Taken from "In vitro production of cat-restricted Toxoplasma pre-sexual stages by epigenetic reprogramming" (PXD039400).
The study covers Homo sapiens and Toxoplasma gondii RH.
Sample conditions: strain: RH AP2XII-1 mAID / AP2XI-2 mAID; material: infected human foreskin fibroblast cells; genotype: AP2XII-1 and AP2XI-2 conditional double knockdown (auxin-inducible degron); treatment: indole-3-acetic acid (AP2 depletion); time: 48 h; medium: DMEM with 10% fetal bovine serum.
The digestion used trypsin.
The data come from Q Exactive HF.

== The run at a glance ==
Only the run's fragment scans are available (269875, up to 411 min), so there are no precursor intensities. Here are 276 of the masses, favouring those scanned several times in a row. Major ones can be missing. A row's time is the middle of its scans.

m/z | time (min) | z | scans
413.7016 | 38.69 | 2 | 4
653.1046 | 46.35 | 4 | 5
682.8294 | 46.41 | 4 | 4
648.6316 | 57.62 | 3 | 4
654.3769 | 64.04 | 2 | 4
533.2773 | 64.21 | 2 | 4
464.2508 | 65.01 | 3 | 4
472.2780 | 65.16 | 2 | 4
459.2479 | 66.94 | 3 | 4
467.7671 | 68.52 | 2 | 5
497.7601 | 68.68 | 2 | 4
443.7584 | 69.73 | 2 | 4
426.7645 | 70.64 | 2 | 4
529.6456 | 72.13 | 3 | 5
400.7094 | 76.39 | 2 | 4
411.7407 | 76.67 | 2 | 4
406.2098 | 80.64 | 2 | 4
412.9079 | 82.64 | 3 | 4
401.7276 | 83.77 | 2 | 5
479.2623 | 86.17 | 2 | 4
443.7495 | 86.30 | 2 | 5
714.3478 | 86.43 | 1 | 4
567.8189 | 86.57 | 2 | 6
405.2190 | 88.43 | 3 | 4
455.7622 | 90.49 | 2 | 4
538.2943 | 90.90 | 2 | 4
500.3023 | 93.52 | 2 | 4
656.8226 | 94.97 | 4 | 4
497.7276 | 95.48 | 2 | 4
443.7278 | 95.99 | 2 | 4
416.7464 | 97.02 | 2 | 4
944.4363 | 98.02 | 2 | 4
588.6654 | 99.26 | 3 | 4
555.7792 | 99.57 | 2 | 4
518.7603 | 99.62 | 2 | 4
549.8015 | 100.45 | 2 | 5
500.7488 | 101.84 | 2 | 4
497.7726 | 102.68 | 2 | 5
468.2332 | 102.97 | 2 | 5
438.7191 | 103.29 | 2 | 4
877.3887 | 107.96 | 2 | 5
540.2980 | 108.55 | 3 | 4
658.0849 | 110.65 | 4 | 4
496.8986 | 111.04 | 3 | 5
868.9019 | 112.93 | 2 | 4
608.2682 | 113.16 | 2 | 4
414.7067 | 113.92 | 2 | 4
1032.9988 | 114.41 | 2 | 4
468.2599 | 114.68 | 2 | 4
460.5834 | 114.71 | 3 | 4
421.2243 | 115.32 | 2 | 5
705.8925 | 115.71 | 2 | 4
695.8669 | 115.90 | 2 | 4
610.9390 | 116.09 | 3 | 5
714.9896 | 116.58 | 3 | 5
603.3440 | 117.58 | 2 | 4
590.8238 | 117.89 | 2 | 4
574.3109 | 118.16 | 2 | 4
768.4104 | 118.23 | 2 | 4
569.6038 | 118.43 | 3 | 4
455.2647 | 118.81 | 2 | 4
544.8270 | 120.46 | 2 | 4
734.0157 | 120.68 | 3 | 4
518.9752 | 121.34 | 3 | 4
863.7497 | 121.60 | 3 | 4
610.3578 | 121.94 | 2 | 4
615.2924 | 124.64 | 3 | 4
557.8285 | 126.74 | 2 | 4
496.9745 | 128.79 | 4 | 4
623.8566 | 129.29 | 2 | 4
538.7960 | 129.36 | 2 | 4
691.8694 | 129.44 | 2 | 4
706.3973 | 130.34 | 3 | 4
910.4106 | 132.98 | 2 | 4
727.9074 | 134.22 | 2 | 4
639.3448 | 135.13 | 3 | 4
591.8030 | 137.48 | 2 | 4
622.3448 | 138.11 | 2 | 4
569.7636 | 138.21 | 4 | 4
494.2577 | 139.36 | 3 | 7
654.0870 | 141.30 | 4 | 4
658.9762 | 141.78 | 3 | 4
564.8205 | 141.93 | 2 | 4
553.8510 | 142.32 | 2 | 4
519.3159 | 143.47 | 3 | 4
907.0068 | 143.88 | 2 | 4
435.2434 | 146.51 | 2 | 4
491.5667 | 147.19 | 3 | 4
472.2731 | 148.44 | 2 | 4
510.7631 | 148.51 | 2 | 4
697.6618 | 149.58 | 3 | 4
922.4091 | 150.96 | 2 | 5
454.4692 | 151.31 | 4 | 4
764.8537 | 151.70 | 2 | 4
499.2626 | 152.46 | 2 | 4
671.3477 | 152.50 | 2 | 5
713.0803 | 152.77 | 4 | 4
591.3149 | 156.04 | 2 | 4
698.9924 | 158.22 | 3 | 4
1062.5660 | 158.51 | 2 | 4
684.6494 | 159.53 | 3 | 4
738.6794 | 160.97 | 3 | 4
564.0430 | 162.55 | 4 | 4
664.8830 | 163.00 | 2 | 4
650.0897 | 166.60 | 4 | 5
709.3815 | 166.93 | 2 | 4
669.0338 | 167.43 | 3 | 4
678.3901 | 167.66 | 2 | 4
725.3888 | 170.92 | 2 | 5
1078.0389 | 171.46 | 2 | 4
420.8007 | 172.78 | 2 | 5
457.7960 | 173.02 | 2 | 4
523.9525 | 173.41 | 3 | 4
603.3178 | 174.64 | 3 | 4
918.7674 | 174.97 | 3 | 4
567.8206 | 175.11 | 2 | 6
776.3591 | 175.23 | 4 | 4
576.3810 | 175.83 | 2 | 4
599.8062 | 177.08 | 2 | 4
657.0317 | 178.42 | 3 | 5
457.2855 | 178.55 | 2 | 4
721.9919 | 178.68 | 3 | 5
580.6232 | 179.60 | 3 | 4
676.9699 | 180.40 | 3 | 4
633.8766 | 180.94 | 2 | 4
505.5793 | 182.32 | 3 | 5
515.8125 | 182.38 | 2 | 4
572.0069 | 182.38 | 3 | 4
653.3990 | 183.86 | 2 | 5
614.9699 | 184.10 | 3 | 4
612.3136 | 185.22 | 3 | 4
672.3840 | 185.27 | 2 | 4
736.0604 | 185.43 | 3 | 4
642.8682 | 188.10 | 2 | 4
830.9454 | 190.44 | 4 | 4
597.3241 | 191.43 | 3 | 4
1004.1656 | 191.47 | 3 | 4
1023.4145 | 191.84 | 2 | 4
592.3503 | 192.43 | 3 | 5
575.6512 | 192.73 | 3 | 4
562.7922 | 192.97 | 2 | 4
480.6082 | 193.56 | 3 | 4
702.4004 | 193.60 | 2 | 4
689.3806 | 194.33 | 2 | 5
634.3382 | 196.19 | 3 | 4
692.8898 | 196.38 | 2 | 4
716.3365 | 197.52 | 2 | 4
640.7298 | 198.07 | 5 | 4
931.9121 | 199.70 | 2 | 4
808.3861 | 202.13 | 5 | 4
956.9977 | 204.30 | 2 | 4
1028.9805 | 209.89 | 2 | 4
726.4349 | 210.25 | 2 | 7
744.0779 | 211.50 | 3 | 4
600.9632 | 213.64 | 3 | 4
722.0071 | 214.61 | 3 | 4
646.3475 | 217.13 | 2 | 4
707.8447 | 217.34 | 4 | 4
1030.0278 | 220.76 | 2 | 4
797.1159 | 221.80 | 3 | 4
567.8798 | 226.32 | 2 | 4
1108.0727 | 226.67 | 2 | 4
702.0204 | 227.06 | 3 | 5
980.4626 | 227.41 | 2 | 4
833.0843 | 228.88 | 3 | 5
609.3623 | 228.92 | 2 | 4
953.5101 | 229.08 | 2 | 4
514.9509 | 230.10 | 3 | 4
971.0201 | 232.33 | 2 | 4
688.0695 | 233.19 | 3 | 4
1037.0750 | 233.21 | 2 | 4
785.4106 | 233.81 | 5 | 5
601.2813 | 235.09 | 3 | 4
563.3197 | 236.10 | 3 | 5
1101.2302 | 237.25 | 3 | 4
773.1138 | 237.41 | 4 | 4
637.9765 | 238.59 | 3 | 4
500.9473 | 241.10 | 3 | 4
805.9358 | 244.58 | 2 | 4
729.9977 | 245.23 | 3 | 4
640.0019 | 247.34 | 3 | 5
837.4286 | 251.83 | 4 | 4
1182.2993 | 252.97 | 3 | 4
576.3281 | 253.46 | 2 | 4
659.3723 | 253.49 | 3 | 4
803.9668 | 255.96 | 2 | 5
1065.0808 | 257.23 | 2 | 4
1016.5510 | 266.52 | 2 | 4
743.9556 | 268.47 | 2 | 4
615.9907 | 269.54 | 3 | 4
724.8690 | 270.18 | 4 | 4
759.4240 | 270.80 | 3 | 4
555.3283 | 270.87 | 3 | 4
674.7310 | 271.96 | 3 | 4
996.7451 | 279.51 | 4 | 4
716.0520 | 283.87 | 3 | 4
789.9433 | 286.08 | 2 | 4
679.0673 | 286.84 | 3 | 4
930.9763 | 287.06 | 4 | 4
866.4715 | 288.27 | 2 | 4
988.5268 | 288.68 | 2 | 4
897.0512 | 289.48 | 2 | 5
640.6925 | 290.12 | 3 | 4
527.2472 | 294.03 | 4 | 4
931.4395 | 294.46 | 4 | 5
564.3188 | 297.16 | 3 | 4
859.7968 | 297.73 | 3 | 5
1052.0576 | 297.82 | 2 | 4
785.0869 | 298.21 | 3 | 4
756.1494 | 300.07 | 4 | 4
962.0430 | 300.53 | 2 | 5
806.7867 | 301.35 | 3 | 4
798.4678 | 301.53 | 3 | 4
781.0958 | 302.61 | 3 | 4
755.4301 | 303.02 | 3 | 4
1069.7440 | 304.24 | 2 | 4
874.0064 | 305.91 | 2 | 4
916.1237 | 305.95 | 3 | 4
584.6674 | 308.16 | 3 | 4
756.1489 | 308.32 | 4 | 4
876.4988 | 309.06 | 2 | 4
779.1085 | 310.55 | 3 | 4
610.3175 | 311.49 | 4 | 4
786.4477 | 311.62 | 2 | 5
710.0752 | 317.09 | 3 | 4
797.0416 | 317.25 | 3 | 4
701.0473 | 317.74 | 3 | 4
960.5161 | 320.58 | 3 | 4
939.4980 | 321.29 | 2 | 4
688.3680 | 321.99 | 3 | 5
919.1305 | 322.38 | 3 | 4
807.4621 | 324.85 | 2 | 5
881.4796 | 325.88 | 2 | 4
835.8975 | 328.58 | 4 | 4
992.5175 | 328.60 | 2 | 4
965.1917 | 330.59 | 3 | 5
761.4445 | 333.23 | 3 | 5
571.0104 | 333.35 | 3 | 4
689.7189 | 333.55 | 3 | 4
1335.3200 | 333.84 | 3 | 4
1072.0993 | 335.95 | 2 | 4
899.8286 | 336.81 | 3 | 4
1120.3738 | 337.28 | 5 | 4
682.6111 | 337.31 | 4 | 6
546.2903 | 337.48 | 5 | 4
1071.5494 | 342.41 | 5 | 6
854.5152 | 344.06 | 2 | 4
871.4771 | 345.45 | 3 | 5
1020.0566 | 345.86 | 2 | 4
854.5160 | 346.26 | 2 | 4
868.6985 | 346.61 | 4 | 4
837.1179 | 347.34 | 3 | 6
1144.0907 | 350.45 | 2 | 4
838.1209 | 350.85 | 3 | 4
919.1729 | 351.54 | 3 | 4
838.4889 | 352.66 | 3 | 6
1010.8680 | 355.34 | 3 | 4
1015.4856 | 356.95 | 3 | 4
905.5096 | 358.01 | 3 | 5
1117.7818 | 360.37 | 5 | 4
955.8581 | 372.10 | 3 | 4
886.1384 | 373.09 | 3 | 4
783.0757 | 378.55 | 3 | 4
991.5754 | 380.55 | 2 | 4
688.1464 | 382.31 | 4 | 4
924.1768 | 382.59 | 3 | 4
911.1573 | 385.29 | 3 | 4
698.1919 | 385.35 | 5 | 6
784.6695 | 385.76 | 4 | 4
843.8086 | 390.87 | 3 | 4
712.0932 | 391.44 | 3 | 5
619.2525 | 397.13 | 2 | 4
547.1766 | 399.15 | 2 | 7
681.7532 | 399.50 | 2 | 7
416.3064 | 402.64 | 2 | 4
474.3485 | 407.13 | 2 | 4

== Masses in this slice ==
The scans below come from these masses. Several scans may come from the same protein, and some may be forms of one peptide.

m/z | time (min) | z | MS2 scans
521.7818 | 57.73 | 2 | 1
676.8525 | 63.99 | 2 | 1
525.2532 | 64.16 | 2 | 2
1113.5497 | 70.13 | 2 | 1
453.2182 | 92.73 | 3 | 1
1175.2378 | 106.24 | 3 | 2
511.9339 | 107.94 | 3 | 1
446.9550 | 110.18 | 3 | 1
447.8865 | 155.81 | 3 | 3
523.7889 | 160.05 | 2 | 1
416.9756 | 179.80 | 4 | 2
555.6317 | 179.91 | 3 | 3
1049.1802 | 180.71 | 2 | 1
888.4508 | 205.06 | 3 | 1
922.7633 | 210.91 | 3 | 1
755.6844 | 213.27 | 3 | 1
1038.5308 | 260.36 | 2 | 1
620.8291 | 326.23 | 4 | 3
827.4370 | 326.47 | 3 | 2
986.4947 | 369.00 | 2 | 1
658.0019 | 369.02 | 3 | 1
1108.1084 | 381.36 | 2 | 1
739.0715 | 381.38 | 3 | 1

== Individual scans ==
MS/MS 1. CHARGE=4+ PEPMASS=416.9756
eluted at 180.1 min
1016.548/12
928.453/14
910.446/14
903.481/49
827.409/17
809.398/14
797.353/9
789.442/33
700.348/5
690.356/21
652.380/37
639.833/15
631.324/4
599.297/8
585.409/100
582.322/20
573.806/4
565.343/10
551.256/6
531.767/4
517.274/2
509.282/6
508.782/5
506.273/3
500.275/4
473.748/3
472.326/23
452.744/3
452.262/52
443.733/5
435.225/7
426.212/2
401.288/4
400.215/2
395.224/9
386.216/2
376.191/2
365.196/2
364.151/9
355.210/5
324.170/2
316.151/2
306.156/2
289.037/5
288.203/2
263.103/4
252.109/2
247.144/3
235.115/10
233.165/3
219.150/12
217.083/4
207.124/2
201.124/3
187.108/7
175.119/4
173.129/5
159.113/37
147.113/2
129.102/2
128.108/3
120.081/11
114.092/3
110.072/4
Peptide matches:
1) SVVTDFLNHSLPHAK, probability 0.99
Protein: Corepressor complex CRC230 (BN1205_106750, A0A0F7V117, Toxoplasma gondii)
Peak identities: 452.262 y4, 903.481 y8, 652.380 y6, 159.113 a2, 789.442 y7, 690.356 y12++, 582.322 y10++, 639.833 y11++, 120.081 immonium F, 565.343 y5, 364.151 TDF internal, 395.224 y7++, 187.108 b2, 355.210 y3, 443.733 y8-NH3++, 508.782 y9++, 573.806 y10-NH3++, 217.083 TD internal, 631.324 y11-NH3++, 110.072 immonium H, 263.103 DF internal, 500.275 y9-NH3++, 201.124 y2-NH3, 306.156 PHA internal, 147.113 y1, 365.196 LNH internal, 386.216 y7-H2O++, 129.102 y1-H2O, 316.151 VTD internal, 252.109 NH internal

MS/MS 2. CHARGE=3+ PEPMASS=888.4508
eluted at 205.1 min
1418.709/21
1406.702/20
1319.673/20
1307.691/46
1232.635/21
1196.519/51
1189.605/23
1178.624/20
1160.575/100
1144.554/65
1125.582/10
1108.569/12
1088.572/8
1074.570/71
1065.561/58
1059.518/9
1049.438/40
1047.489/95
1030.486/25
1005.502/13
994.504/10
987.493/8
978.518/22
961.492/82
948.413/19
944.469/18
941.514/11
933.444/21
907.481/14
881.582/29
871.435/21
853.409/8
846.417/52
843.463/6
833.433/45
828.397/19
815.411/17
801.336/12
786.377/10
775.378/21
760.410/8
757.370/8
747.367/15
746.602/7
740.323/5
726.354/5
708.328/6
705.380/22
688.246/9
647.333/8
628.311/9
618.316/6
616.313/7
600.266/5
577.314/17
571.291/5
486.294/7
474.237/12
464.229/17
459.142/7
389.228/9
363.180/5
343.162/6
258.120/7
Peptide matches:
1) PAFASPGFAPSGGLSSSALQQQLTMGR, probability 0.99
Protein: Corepressor complex CRC230 (BN1205_106750, A0A0F7V117, Toxoplasma gondii)
Peak identities: 961.492 y8, 1074.570 y9, 1144.554 b13, 846.417 b9, 833.433 y7, 1030.486 b11, 705.380 y6, 775.378 b8, 1232.635 y11, 1406.702 y13, 1319.673 y12, 828.397 b9-H2O, 944.469 y8-NH3, 464.229 y4, 577.314 y5, 815.411 y7-H2O, 474.237 b5, 628.311 b7, 760.410 y14++, 757.370 b8-H2O, 363.180 y3, 571.291 b6

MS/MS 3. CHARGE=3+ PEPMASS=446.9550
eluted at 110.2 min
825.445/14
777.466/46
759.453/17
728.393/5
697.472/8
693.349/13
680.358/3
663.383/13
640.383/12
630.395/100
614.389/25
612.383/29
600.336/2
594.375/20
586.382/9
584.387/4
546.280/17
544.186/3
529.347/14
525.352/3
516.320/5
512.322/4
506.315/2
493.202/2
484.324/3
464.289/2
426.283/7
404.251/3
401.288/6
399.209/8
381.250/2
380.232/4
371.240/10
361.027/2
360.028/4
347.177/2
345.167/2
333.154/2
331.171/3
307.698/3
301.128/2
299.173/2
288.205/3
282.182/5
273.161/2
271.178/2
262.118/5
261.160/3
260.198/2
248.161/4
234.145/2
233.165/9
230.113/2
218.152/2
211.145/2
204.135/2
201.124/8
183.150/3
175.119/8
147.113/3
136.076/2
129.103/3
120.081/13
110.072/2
Peptide matches:
1) RVVAVSIPLAVSK, probability 0.99
Protein: Corepressor complex CRC230 (BN1205_106750, A0A0F7V117, Toxoplasma gondii)
Peak identities: 612.383 b6, 614.389 y6, 594.375 b6-H2O, 426.283 b4, 584.387 a6, 404.251 y4, 129.103 y1-H2O, 147.113 y1, 307.698 y6++, 525.352 b5, 234.145 y2

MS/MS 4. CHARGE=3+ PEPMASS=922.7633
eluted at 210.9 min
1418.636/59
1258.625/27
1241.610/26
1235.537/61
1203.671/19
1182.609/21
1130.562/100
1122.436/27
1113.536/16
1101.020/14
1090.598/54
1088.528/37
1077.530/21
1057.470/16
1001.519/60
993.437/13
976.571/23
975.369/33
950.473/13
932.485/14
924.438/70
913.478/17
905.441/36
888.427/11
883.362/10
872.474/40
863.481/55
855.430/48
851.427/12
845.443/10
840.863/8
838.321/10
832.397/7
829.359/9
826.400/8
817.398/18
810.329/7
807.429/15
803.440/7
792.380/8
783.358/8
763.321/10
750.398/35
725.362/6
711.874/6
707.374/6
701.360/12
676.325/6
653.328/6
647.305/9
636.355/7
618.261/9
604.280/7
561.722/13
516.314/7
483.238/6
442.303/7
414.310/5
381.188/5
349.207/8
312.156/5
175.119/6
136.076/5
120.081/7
Peptide matches:
1) C(pyrocam)VTNADGHHFLLC(cam)QEEENIDILR, probability 0.65
Protein: Corepressor complex CRC230 (BN1205_106750, A0A0F7V117, Toxoplasma gondii), if the peptide is right
Peak identities: 1130.562 y9, 1235.537 b11, 1001.519 y8, 1418.636 y11, 872.474 y7, 975.369 b9, 1258.625 y10, 1122.436 b10, 1241.610 y10-NH3, 1113.536 y9-NH3, 561.722 b10++, 883.362 b15++, 838.321 b8, 618.261 b11++, 810.329 b14-NH3++, 516.314 y4, 120.081 immonium F, 175.119 y1

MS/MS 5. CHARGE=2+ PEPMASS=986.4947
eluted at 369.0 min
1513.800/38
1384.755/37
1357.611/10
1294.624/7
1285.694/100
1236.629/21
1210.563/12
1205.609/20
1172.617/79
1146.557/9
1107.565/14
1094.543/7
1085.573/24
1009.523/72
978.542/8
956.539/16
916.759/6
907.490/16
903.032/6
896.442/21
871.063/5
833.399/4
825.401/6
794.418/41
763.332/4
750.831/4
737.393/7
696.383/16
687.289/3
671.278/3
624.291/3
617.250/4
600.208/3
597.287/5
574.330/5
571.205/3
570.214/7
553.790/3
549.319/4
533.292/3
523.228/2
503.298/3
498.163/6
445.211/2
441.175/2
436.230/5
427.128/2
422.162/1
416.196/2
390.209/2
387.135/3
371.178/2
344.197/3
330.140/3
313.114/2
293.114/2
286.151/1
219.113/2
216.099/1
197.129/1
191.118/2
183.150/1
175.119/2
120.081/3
Peptide matches:
1) ENSQEVLSEFLFIFGGR, probability 0.99
Protein: Corepressor complex CRC230 (BN1205_106750, A0A0F7V117, Toxoplasma gondii)
Peak identities: 1285.694 y11, 1172.617 y10, 1513.800 y13, 1384.755 y12, 1085.573 y9, 696.383 y6, 956.539 y8, 570.214 b5-H2O, 436.230 y4, 549.319 y5, 687.289 b6, 571.205 b5-NH3, 120.081 immonium F, 330.140 NSQ internal, 313.114 b3-H2O, 441.175 b4-H2O, 175.119 y1, 216.099 a2

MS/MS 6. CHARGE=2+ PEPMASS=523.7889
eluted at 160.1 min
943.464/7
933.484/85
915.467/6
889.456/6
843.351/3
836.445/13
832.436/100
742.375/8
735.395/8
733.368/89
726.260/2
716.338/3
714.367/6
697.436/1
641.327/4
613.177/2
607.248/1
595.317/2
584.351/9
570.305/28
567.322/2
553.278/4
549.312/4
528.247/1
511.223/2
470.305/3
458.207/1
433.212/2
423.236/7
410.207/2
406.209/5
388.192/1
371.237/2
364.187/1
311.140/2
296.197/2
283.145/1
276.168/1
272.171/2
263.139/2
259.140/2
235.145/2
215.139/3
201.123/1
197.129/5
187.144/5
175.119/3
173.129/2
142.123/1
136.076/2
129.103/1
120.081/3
Peptide matches:
1) ITVYFFTR, probability 0.99
Protein: Corepressor complex CRC230 (BN1205_106750, A0A0F7V117, Toxoplasma gondii)
Peak identities: 832.436 y6, 733.368 y5, 933.484 y7, 570.305 y4, 423.236 y3, 915.467 y7-H2O, 406.209 y3-NH3, 187.144 a2, 197.129 b2-H2O, 553.278 y4-NH3, 175.119 y1, 716.338 y5-NH3, 215.139 b2, 120.081 immonium F, 136.076 immonium Y, 296.197 b3-H2O, 173.129 TV-CO internal, 263.139 VY internal, 311.140 YF internal, 235.145 VY-CO internal, 259.140 y2-NH3, 410.207 VYF internal, 283.145 YF-CO internal, 276.168 y2, 364.187 TVY internal, 201.123 TV internal, 458.207 YFF internal

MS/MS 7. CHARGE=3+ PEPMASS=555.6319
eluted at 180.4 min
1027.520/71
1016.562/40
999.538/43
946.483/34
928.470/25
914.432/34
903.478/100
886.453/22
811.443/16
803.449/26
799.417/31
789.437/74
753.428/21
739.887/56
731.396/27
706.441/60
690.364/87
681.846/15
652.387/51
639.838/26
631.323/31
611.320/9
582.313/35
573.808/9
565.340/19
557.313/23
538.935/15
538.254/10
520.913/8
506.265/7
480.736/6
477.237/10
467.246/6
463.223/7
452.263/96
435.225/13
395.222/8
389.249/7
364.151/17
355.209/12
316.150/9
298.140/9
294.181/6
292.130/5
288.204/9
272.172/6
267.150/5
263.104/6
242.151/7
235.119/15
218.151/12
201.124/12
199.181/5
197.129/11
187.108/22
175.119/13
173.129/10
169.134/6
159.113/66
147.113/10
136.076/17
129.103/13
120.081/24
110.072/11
Same neutral mass as scan 1, at another charge and at about the same time. Shared peaks include scan 1's y5, y6, y7, y7++, y8, y10++, y11++ and y12++.
Peptide matches:
1) SVVTDFLNHSLPHAK, probability 0.99
Protein: Corepressor complex CRC230 (BN1205_106750, A0A0F7V117, Toxoplasma gondii)
Peak identities: 903.478 y8, 452.263 y4, 690.364 y12++, 789.437 y7, 159.113 a2, 739.887 y13++, 652.387 y6, 999.538 y9-NH3, 1016.562 y9, 582.313 y10++, 631.323 y11-NH3++, 639.838 y11++, 120.081 immonium F, 187.108 b2, 886.453 y8-NH3, 565.340 y5, 364.151 TDF internal, 681.846 y12-NH3++, 235.119 PH internal, 129.103 y1-H2O, 218.151 y2, 355.209 y3, 201.124 y2-NH3, 110.072 immonium H, 147.113 y1, 477.237 TDFL internal, 573.808 y10-NH3++, 316.150 VTD internal, 298.140 VTD-H2O internal, 395.222 y7++, 263.104 DF internal

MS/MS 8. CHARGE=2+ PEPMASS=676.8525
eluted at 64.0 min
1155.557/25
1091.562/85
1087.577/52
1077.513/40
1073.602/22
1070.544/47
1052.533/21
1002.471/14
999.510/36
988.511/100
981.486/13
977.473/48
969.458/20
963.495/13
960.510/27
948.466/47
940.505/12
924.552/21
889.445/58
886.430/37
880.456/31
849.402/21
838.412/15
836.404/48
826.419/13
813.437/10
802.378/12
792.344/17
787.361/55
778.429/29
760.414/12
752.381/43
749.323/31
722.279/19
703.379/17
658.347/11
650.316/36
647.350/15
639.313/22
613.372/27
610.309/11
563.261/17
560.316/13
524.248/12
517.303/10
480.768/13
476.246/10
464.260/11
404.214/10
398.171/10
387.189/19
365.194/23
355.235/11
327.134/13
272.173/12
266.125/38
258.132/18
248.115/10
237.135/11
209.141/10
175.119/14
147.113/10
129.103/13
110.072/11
Peptide matches:
1) GAHVVGEWIQEK, probability 0.99
Protein: Corepressor complex CRC230 (BN1205_106750, A0A0F7V117, Toxoplasma gondii)
Peak identities: 988.511 y8, 889.445 y7, 1087.577 y9, 836.404 b8, 1070.544 y9-NH3, 266.125 b3, 365.194 b4, 387.189 y3-NH3, 703.379 y5, 129.103 y1-H2O, 110.072 immonium H, 464.260 b5, 404.214 y3, 147.113 y1, 517.303 y4, 248.115 b3-H2O
Probably mixed in: AVLALVHTDASEK, charge 2, m/z 677.37; its peaks: 355.235 b4, 787.361 y7, 886.430 y8, 999.510 y9

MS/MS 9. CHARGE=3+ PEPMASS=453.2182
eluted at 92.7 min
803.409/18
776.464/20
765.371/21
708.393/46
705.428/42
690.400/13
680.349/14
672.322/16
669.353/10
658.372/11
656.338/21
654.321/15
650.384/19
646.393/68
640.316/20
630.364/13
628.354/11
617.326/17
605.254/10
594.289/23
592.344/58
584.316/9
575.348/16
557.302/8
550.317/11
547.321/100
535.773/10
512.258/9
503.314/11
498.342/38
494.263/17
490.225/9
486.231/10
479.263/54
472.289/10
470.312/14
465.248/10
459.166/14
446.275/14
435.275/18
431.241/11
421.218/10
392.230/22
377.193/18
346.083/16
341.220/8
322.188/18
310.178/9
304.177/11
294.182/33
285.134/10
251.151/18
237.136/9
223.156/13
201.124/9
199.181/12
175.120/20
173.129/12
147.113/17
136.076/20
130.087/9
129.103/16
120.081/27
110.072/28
Peptide matches:
1) HLLDDM(ox)WHFK, probability 0.99
Protein: Corepressor complex CRC230 (BN1205_106750, A0A0F7V117, Toxoplasma gondii)
Peak identities: 479.263 b4, 294.182 y2, 110.072 immonium H, 120.081 immonium F, 594.289 b5, 251.151 b2, 617.326 y4, 147.113 y1, 129.103 y1-H2O, 223.156 a2, 431.241 y3, 130.087 y1-NH3

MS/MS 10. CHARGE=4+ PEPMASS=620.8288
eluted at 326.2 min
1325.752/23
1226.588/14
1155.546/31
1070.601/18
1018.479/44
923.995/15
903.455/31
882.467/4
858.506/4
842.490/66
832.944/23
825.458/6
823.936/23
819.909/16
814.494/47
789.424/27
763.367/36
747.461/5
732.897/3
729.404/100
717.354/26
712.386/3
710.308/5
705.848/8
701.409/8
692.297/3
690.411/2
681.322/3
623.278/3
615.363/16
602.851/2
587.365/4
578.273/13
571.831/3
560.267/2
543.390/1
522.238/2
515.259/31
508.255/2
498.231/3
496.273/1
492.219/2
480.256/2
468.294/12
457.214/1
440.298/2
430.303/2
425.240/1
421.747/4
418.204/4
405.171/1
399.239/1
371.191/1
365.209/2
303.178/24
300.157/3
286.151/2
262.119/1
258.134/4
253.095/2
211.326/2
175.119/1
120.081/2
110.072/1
Peptide matches:
1) RPTLFNLLDALAHDSVTTPDQR, probability 0.99
Protein: Corepressor complex CRC230 (BN1205_106750, A0A0F7V117, Toxoplasma gondii)
Peak identities: 729.404 b6, 842.490 b7, 814.494 a7, 1018.479 y9, 763.367 y14++, 515.259 y4, 1155.546 y10, 903.455 y8, 789.424 b14++, 717.354 y6, 303.178 y2, 823.936 b15-H2O++, 1325.752 b12, 832.944 b15++, 1070.601 b9, 615.363 b5, 819.909 y15++, 923.995 b17-H2O++, 1226.588 y11, 578.273 y10++, 468.294 b4, 701.409 a6, 705.848 y13++, 825.458 b7-NH3, 587.365 a5, 882.467 b16++, 421.747 b7++, 418.204 y3, 258.134 y4++, 712.386 b6-NH3, 300.157 LDA internal, 498.231 y4-NH3, 440.298 a4, 286.151 y2-NH3, 120.081 immonium F, 253.095 HD internal, 365.209 b6++, 110.072 immonium H, 262.119 FN internal, 175.119 y1, 371.191 DALA internal

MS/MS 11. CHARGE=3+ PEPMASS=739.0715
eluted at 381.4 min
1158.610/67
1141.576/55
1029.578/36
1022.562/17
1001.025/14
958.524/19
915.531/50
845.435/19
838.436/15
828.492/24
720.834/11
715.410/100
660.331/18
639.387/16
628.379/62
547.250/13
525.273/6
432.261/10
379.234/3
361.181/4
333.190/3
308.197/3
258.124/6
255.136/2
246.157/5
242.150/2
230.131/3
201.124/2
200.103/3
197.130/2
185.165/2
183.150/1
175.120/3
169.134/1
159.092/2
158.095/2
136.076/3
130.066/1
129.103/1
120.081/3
Peptide matches:
1) WAFGAIAQLVENSLSPVVASR, probability 0.99
Protein: Corepressor complex CRC230 (BN1205_106750, A0A0F7V117, Toxoplasma gondii)
Peak identities: 715.410 y7, 1158.610 y11, 628.379 y6, 1141.576 y11-NH3, 915.531 y9, 1029.578 y10, 828.492 y8, 845.435 b8, 958.524 b9, 432.261 y4, 258.124 b2, 333.190 y3, 120.081 immonium F, 175.120 y1, 200.103 AQ internal, 230.131 a2, 197.130 PV internal, 242.150 QL internal, 158.095 y1-NH3, 201.124 SL internal, 159.092 immonium W, 169.134 PV-CO internal

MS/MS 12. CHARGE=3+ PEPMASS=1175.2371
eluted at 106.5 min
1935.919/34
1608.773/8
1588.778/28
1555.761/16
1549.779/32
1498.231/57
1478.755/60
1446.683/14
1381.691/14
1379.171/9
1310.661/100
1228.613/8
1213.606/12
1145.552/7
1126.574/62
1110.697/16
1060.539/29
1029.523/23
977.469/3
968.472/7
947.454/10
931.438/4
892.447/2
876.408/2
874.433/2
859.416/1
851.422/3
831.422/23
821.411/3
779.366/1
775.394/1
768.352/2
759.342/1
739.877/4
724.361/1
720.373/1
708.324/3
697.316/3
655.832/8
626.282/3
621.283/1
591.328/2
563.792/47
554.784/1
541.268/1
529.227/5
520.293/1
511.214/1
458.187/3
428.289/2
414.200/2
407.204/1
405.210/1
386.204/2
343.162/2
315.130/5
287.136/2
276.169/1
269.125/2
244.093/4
Peptide matches:
1) ADGAVDPAATEAPTHAIPSSDAPAPSPPTPLTDETR, probability 0.99
Protein: Corepressor complex CRC230 (BN1205_106750, A0A0F7V117, Toxoplasma gondii)
Peak identities: 1310.661 y12, 1126.574 y10, 1478.755 y14, 1498.231 y30++, 563.792 y10++, 1935.919 y19, 1549.779 y15, 1060.539 y21++, 1588.778 b17, 1029.523 y9, 831.422 y7, 1555.761 y31++, 1381.691 y13, 1213.606 y11, 655.832 y12++, 968.472 y19++, 315.130 b4, 529.227 b6, 244.093 b3, 739.877 y14++, 458.187 PSSDA internal, 697.316 b8, 626.282 b7, 414.200 b5, 768.352 b9, 343.162 DGAV internal, 386.204 a5, 287.136 a4, 621.283 y5, 405.210 y3, 775.394 y15++, 554.784 y10-H2O++, 407.204 y7-H2O++, 511.214 b6-H2O, 276.169 y2

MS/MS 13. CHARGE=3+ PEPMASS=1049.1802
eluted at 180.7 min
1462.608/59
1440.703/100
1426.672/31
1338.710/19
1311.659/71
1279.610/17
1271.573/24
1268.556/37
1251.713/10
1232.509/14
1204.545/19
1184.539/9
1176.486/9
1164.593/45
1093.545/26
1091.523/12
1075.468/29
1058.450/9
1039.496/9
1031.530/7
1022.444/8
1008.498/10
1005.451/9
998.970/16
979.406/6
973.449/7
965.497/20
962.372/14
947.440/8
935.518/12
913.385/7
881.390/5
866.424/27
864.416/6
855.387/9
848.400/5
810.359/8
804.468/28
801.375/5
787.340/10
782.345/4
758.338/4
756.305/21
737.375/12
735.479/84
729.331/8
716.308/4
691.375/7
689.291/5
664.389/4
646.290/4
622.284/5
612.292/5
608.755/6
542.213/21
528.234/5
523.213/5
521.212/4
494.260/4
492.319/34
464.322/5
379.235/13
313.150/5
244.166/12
Peptide matches:
1) AAGNDAC(cam)SSGALTGAAEQATSGFPSQPPALIPK isolated at M+3, probability 0.55
Protein: Corepressor complex CRC230 (BN1205_106750, A0A0F7V117, Toxoplasma gondii), if the peptide is right
Peak identities: 735.479 y7, 1075.468 b12, 962.372 b11, 244.166 y2, 1251.713 y12, 1176.486 b13

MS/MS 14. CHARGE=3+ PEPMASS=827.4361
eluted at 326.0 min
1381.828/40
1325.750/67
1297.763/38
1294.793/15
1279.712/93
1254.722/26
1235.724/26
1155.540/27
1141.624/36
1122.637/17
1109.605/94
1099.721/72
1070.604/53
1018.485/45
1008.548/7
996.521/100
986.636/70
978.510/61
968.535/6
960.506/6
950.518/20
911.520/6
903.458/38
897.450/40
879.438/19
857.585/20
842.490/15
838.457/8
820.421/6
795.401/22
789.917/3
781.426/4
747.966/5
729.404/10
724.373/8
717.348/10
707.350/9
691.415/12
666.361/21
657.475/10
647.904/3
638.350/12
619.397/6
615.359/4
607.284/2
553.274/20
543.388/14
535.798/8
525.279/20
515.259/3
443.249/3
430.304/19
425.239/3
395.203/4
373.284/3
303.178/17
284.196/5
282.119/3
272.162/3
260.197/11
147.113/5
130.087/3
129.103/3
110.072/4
The same neutral mass as scan 10, in a different charge state and at about the same time. Recurring here: that scan's b9, b12, y2, y4, y6, y8, y9 and y10.
Peptide matches:
1) RPTLFNLLDALAHDSVTTPDQR, probability 0.99
Protein: Corepressor complex CRC230 (BN1205_106750, A0A0F7V117, Toxoplasma gondii)
Peak identities: 1325.750 b12, 1070.604 b9, 1018.485 y9, 903.458 y8, 1297.763 a12, 1141.624 b10, 1155.540 y10, 1254.722 b11, 303.178 y2, 842.490 b7, 729.404 b6, 717.348 y6, 535.798 b9++, 110.072 immonium H, 615.359 b5, 515.259 y4
Probably mixed in: SALSGHLETVILGLLK, charge 2, m/z 826.00; its peaks: 147.113 y1, 260.197 y2, 272.162 b3, 373.284 y3, 430.304 y4, 543.388 y5, 553.274 b6, 666.361 b7, 795.401 b8

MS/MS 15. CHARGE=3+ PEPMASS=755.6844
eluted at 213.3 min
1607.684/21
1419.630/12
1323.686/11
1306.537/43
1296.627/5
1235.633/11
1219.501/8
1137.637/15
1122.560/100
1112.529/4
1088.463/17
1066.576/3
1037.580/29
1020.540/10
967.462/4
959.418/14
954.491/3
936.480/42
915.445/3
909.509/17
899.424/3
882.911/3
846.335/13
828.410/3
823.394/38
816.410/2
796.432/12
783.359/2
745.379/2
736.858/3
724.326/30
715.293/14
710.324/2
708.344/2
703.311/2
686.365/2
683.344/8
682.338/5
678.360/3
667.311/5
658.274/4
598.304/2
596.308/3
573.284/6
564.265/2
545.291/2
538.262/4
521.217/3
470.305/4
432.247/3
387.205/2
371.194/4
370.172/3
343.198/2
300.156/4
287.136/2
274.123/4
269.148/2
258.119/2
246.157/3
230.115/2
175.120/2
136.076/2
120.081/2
Peptide matches:
1) TQGTIGVGMLSMELMGHC(cam)DAR isolated at M+1, probability 0.99
Protein: Corepressor complex CRC230 (BN1205_106750, A0A0F7V117, Toxoplasma gondii)
Peak identities: 1306.537 y11, 1607.684 y14, 1088.463 y9, 715.293 y6, 959.418 y8, 846.335 y7, 1419.630 y12, 1219.501 y10, 658.274 y5, 246.157 y2, 521.217 y4, 370.172 b4-H2O, 175.120 y1, 710.324 y12++, 230.115 b2, 287.136 b3

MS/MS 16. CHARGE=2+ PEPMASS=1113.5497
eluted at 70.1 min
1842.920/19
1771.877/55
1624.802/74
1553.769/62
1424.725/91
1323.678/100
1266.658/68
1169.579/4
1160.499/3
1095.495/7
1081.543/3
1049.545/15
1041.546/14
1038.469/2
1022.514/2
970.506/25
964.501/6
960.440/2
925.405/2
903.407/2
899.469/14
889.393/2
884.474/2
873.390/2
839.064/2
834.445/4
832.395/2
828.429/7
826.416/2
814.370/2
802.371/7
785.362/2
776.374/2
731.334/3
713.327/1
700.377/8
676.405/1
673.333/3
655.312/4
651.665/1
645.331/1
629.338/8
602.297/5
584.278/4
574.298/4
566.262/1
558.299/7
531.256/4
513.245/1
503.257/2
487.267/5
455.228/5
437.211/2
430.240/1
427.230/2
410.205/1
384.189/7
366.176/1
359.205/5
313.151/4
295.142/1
Peptide matches:
1) APSQAFAETGPQAAAQAAAGAPSR, probability 0.99
Protein: Corepressor complex CRC230 (BN1205_106750, A0A0F7V117, Toxoplasma gondii)
Peak identities: 1323.678 y15, 1424.725 y16, 1624.802 y18, 1266.658 y14, 1553.769 y17, 1771.877 y19, 970.506 y11, 1842.920 y20, 899.469 y10, 1041.546 y12, 700.377 y8, 629.338 y7, 828.429 y9, 802.371 b8, 558.299 y6, 384.189 b4, 487.267 y5, 602.297 b6, 359.205 y3, 455.228 b5, 574.298 a6, 584.278 b6-H2O, 655.312 b7-H2O, 313.151 PSQ internal, 531.256 PSQAF internal, 673.333 b7, 427.230 a5, 960.440 b10, 437.211 b5-H2O, 366.176 b4-H2O, 295.142 PSQ-H2O internal, 430.240 y4

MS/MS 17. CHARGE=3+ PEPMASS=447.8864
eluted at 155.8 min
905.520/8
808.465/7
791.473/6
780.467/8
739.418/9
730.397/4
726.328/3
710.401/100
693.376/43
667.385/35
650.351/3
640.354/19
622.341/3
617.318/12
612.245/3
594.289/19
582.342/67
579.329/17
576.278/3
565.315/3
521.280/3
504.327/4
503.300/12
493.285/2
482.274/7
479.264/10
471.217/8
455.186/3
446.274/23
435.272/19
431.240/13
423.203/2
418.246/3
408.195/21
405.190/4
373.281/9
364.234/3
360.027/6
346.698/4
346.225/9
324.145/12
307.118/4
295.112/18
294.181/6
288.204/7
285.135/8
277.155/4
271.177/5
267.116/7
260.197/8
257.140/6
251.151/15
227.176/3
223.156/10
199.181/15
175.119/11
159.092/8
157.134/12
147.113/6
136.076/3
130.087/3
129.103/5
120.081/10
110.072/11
Compared with scan 9, this peptide measures about 16.00 Da lighter. Recurring here: scan 9's b2, b4, b5, y1, y2, y3 and y4.
Peptide matches:
1) HLLDDMWHFK, probability 0.99
Protein: Corepressor complex CRC230 (BN1205_106750, A0A0F7V117, Toxoplasma gondii)
Peak identities: 594.289 b5, 251.151 b2, 431.240 y3, 617.318 y4, 110.072 immonium H, 223.156 a2, 120.081 immonium F, 479.264 b4, 346.225 b3-H2O, 159.092 immonium W, 294.181 y2, 147.113 y1, 129.103 y1-H2O, 277.155 y2-NH3, 364.234 b3, 576.278 b5-H2O, 130.087 y1-NH3

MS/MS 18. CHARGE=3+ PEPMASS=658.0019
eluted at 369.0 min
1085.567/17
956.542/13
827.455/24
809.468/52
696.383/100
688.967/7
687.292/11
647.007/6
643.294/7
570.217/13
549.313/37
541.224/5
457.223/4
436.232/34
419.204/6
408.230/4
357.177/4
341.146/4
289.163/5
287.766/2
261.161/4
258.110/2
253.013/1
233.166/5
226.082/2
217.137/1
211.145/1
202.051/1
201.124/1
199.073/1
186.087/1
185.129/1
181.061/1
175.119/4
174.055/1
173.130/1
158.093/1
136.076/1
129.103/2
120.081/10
The same neutral mass as scan 5, at another charge and at about the same time. Recurring here: scan 5's b6, y1, y4, y5, y6, y8 and y9.
Peptide matches:
1) ENSQEVLSEFLFIFGGR, probability 0.99
Protein: Corepressor complex CRC230 (BN1205_106750, A0A0F7V117, Toxoplasma gondii)
Peak identities: 696.383 y6, 809.468 y7, 549.313 y5, 436.232 y4, 1085.567 y9, 956.542 y8, 570.217 b5-H2O, 687.292 b6, 120.081 immonium F, 419.204 y4-NH3, 289.163 y3, 233.166 FL-CO internal, 261.161 FL internal, 357.177 QEV internal, 408.230 FLF internal, 175.119 y1, 258.110 QE internal, 226.082 b2-H2O, 201.124 LS internal, 173.130 LS-CO internal, 158.093 y1-NH3

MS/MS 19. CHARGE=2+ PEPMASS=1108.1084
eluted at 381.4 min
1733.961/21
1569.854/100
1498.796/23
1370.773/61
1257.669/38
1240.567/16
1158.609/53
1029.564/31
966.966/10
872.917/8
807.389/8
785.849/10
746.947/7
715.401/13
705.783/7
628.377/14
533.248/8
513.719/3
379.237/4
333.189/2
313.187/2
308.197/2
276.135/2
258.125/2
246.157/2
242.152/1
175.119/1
Same neutral mass as scan 11, in a different charge state and at about the same time. Shared peaks include that scan's b2, y1, y3, y6, y7, y10 and y11.
Peptide matches:
1) WAFGAIAQLVENSLSPVVASR, probability 0.90
Protein: Corepressor complex CRC230 (BN1205_106750, A0A0F7V117, Toxoplasma gondii)
Peak identities: 1569.854 y15, 1370.773 y13, 1158.609 y11, 1257.669 y12, 1029.564 y10, 1498.796 y14, 628.377 y6, 715.401 y7, 533.248 b5, 333.189 y3, 276.135 AFG internal, 313.187 IAQ internal, 258.125 b2, 175.119 y1

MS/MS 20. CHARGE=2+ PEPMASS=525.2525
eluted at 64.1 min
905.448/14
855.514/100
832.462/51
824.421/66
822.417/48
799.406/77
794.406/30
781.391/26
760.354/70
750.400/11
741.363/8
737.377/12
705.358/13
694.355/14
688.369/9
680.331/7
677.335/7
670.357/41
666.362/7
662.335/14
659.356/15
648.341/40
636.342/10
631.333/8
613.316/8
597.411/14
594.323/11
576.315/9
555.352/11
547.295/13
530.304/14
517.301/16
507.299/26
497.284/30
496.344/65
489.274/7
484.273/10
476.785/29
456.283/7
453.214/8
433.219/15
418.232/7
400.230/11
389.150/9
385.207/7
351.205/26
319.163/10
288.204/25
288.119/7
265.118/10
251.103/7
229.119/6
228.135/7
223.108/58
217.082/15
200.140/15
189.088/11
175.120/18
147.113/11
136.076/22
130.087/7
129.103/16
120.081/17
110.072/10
Peptide matches:
1) SYEYGVGFK, probability 0.99
Protein: Corepressor complex CRC230 (BN1205_106750, A0A0F7V117, Toxoplasma gondii)
Peak identities: 799.406 y7, 223.108 a2, 670.357 y6, 507.299 y5, 781.391 y7-H2O, 351.205 y3, 136.076 immonium Y, 120.081 immonium F, 129.103 y1-H2O, 147.113 y1, 251.103 b2, 130.087 y1-NH3

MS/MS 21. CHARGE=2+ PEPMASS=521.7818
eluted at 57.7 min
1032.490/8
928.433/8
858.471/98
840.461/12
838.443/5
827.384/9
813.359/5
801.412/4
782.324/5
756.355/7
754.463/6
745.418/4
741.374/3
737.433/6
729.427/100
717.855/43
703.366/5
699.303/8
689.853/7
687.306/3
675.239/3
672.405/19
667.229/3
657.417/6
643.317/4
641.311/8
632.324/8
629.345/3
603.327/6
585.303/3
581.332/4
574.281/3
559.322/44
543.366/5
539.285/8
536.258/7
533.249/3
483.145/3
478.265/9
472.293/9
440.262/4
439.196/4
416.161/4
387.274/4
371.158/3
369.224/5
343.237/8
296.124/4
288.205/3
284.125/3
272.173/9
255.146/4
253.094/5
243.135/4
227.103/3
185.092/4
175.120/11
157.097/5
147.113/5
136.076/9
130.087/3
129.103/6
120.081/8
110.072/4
Peptide matches:
1) SPEGLSSIPR, probability 0.99
Protein: Corepressor complex CRC230 (BN1205_106750, A0A0F7V117, Toxoplasma gondii)
Peak identities: 729.427 y7, 858.471 y8, 559.322 y5, 672.405 y6, 840.461 y8-H2O, 175.120 y1, 272.173 y2, 472.293 y4, 478.265 y9++, 157.097 a2, 255.146 y2-NH3, 185.092 b2, 296.124 b3-H2O, 371.158 b4, 284.125 PEG internal, 227.103 PE internal

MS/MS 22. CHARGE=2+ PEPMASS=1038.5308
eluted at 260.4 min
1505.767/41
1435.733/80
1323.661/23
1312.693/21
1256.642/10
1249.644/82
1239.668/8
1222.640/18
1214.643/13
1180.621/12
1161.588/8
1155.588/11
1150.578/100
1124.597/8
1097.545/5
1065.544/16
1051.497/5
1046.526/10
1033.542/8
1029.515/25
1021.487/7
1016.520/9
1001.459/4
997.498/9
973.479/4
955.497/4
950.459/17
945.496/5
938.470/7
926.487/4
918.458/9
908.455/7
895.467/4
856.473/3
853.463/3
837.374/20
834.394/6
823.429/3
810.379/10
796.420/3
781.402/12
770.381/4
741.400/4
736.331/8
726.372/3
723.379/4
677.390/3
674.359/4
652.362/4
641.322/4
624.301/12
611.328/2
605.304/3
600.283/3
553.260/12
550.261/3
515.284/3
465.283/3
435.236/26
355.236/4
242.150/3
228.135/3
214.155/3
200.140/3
Peptide matches:
1) QVLNDAWVLSLTGEDPYR, probability 0.99
Protein: Corepressor complex CRC230 (BN1205_106750, A0A0F7V117, Toxoplasma gondii)
Peak identities: 1150.578 y10, 1249.644 y11, 1435.733 y12, 435.236 y3, 1029.515 precursor-H2O++, 837.374 y7, 1222.640 b11-NH3, 950.459 y8, 624.301 b6-NH3, 553.260 b5-NH3, 810.379 b7-NH3, 736.331 y6, 1239.668 b11, 908.455 b8-H2O, 641.322 b6, 926.487 b8, 228.135 b2, 550.261 y4, 200.140 a2

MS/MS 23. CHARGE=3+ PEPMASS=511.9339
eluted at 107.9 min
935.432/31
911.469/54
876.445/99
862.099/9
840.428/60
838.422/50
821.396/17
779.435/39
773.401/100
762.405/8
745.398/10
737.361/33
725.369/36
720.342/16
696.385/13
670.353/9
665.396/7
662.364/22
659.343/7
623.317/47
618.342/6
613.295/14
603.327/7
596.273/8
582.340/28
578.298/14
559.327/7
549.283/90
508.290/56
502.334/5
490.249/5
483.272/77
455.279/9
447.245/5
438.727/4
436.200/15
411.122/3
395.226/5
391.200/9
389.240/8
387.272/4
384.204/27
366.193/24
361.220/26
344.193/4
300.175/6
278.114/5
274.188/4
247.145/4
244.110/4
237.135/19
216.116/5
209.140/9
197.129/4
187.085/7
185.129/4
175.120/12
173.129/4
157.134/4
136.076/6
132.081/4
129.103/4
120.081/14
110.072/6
Peptide matches:
1) HVFVVNTNDFSVR, probability 0.99
Protein: Corepressor complex CRC230 (BN1205_106750, A0A0F7V117, Toxoplasma gondii)
Peak identities: 483.272 b4, 508.290 y4, 911.469 b8, 623.317 y5, 737.361 y6, 935.432 y8-NH3, 582.340 b5, 384.204 b3, 361.220 y3, 366.193 b3-H2O, 237.135 b2, 120.081 immonium F, 696.385 b6, 175.120 y1, 455.279 a4, 209.140 a2, 110.072 immonium H, 247.145 VF internal, 344.193 y3-NH3, 274.188 y2

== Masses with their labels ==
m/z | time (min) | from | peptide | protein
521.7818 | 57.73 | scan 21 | SPEGLSSIPR | Corepressor complex CRC230 (A0A0F7V117)
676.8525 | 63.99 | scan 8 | GAHVVGEWIQEK | Corepressor complex CRC230 (A0A0F7V117)
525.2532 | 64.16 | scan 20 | SYEYGVGFK | Corepressor complex CRC230 (A0A0F7V117)
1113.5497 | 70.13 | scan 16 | APSQAFAETGPQAAAQAAAGAPSR | Corepressor complex CRC230 (A0A0F7V117)
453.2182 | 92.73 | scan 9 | HLLDDM(ox)WHFK | Corepressor complex CRC230 (A0A0F7V117)
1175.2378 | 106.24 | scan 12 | ADGAVDPAATEAPTHAIPSSDAPAPSPPTPLTDETR | Corepressor complex CRC230 (A0A0F7V117)
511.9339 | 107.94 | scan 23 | HVFVVNTNDFSVR | Corepressor complex CRC230 (A0A0F7V117)
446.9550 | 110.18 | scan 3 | RVVAVSIPLAVSK | Corepressor complex CRC230 (A0A0F7V117)
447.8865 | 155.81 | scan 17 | HLLDDMWHFK | Corepressor complex CRC230 (A0A0F7V117)
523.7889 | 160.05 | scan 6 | ITVYFFTR | Corepressor complex CRC230 (A0A0F7V117)
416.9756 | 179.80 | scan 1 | SVVTDFLNHSLPHAK | Corepressor complex CRC230 (A0A0F7V117)
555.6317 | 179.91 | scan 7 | SVVTDFLNHSLPHAK | Corepressor complex CRC230 (A0A0F7V117)
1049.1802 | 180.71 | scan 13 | AAGNDAC(cam)SSGALTGAAEQATSGFPSQPPALIPK isolated at M+3 (uncertain) | Corepressor complex CRC230 (A0A0F7V117), if the peptide is right
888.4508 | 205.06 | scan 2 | PAFASPGFAPSGGLSSSALQQQLTMGR | Corepressor complex CRC230 (A0A0F7V117)
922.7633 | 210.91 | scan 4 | C(pyrocam)VTNADGHHFLLC(cam)QEEENIDILR (uncertain) | Corepressor complex CRC230 (A0A0F7V117), if the peptide is right
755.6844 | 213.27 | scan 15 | TQGTIGVGMLSMELMGHC(cam)DAR isolated at M+1 | Corepressor complex CRC230 (A0A0F7V117)
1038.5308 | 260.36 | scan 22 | QVLNDAWVLSLTGEDPYR | Corepressor complex CRC230 (A0A0F7V117)
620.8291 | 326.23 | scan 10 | RPTLFNLLDALAHDSVTTPDQR | Corepressor complex CRC230 (A0A0F7V117)
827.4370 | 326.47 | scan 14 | RPTLFNLLDALAHDSVTTPDQR | Corepressor complex CRC230 (A0A0F7V117)
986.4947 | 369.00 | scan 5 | ENSQEVLSEFLFIFGGR | Corepressor complex CRC230 (A0A0F7V117)
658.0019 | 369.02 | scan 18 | ENSQEVLSEFLFIFGGR | Corepressor complex CRC230 (A0A0F7V117)
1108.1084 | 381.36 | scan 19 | WAFGAIAQLVENSLSPVVASR | Corepressor complex CRC230 (A0A0F7V117)
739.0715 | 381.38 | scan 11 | WAFGAIAQLVENSLSPVVASR | Corepressor complex CRC230 (A0A0F7V117)

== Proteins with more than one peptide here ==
- Scans 1, 2, 3, 5, 6, 7, 8, 9, 10, 11, 12, 14, 15, 16, 17, 18, 19, 20, 21, 22 and 23: 16 peptides of Corepressor complex CRC230 (BN1205_106750, A0A0F7V117, Toxoplasma gondii). These scans cover residues 134-146, 197-232, 351-374, 385-406, 411-425, 637-649, 734-750, 830-839, 857-868, 917-926, 944-951, 1008-1025, 1035-1061, 1092-1112, 1161-1169 and 1185-1205 of its 1916 residues. Scans 4 and 13 may belong here too.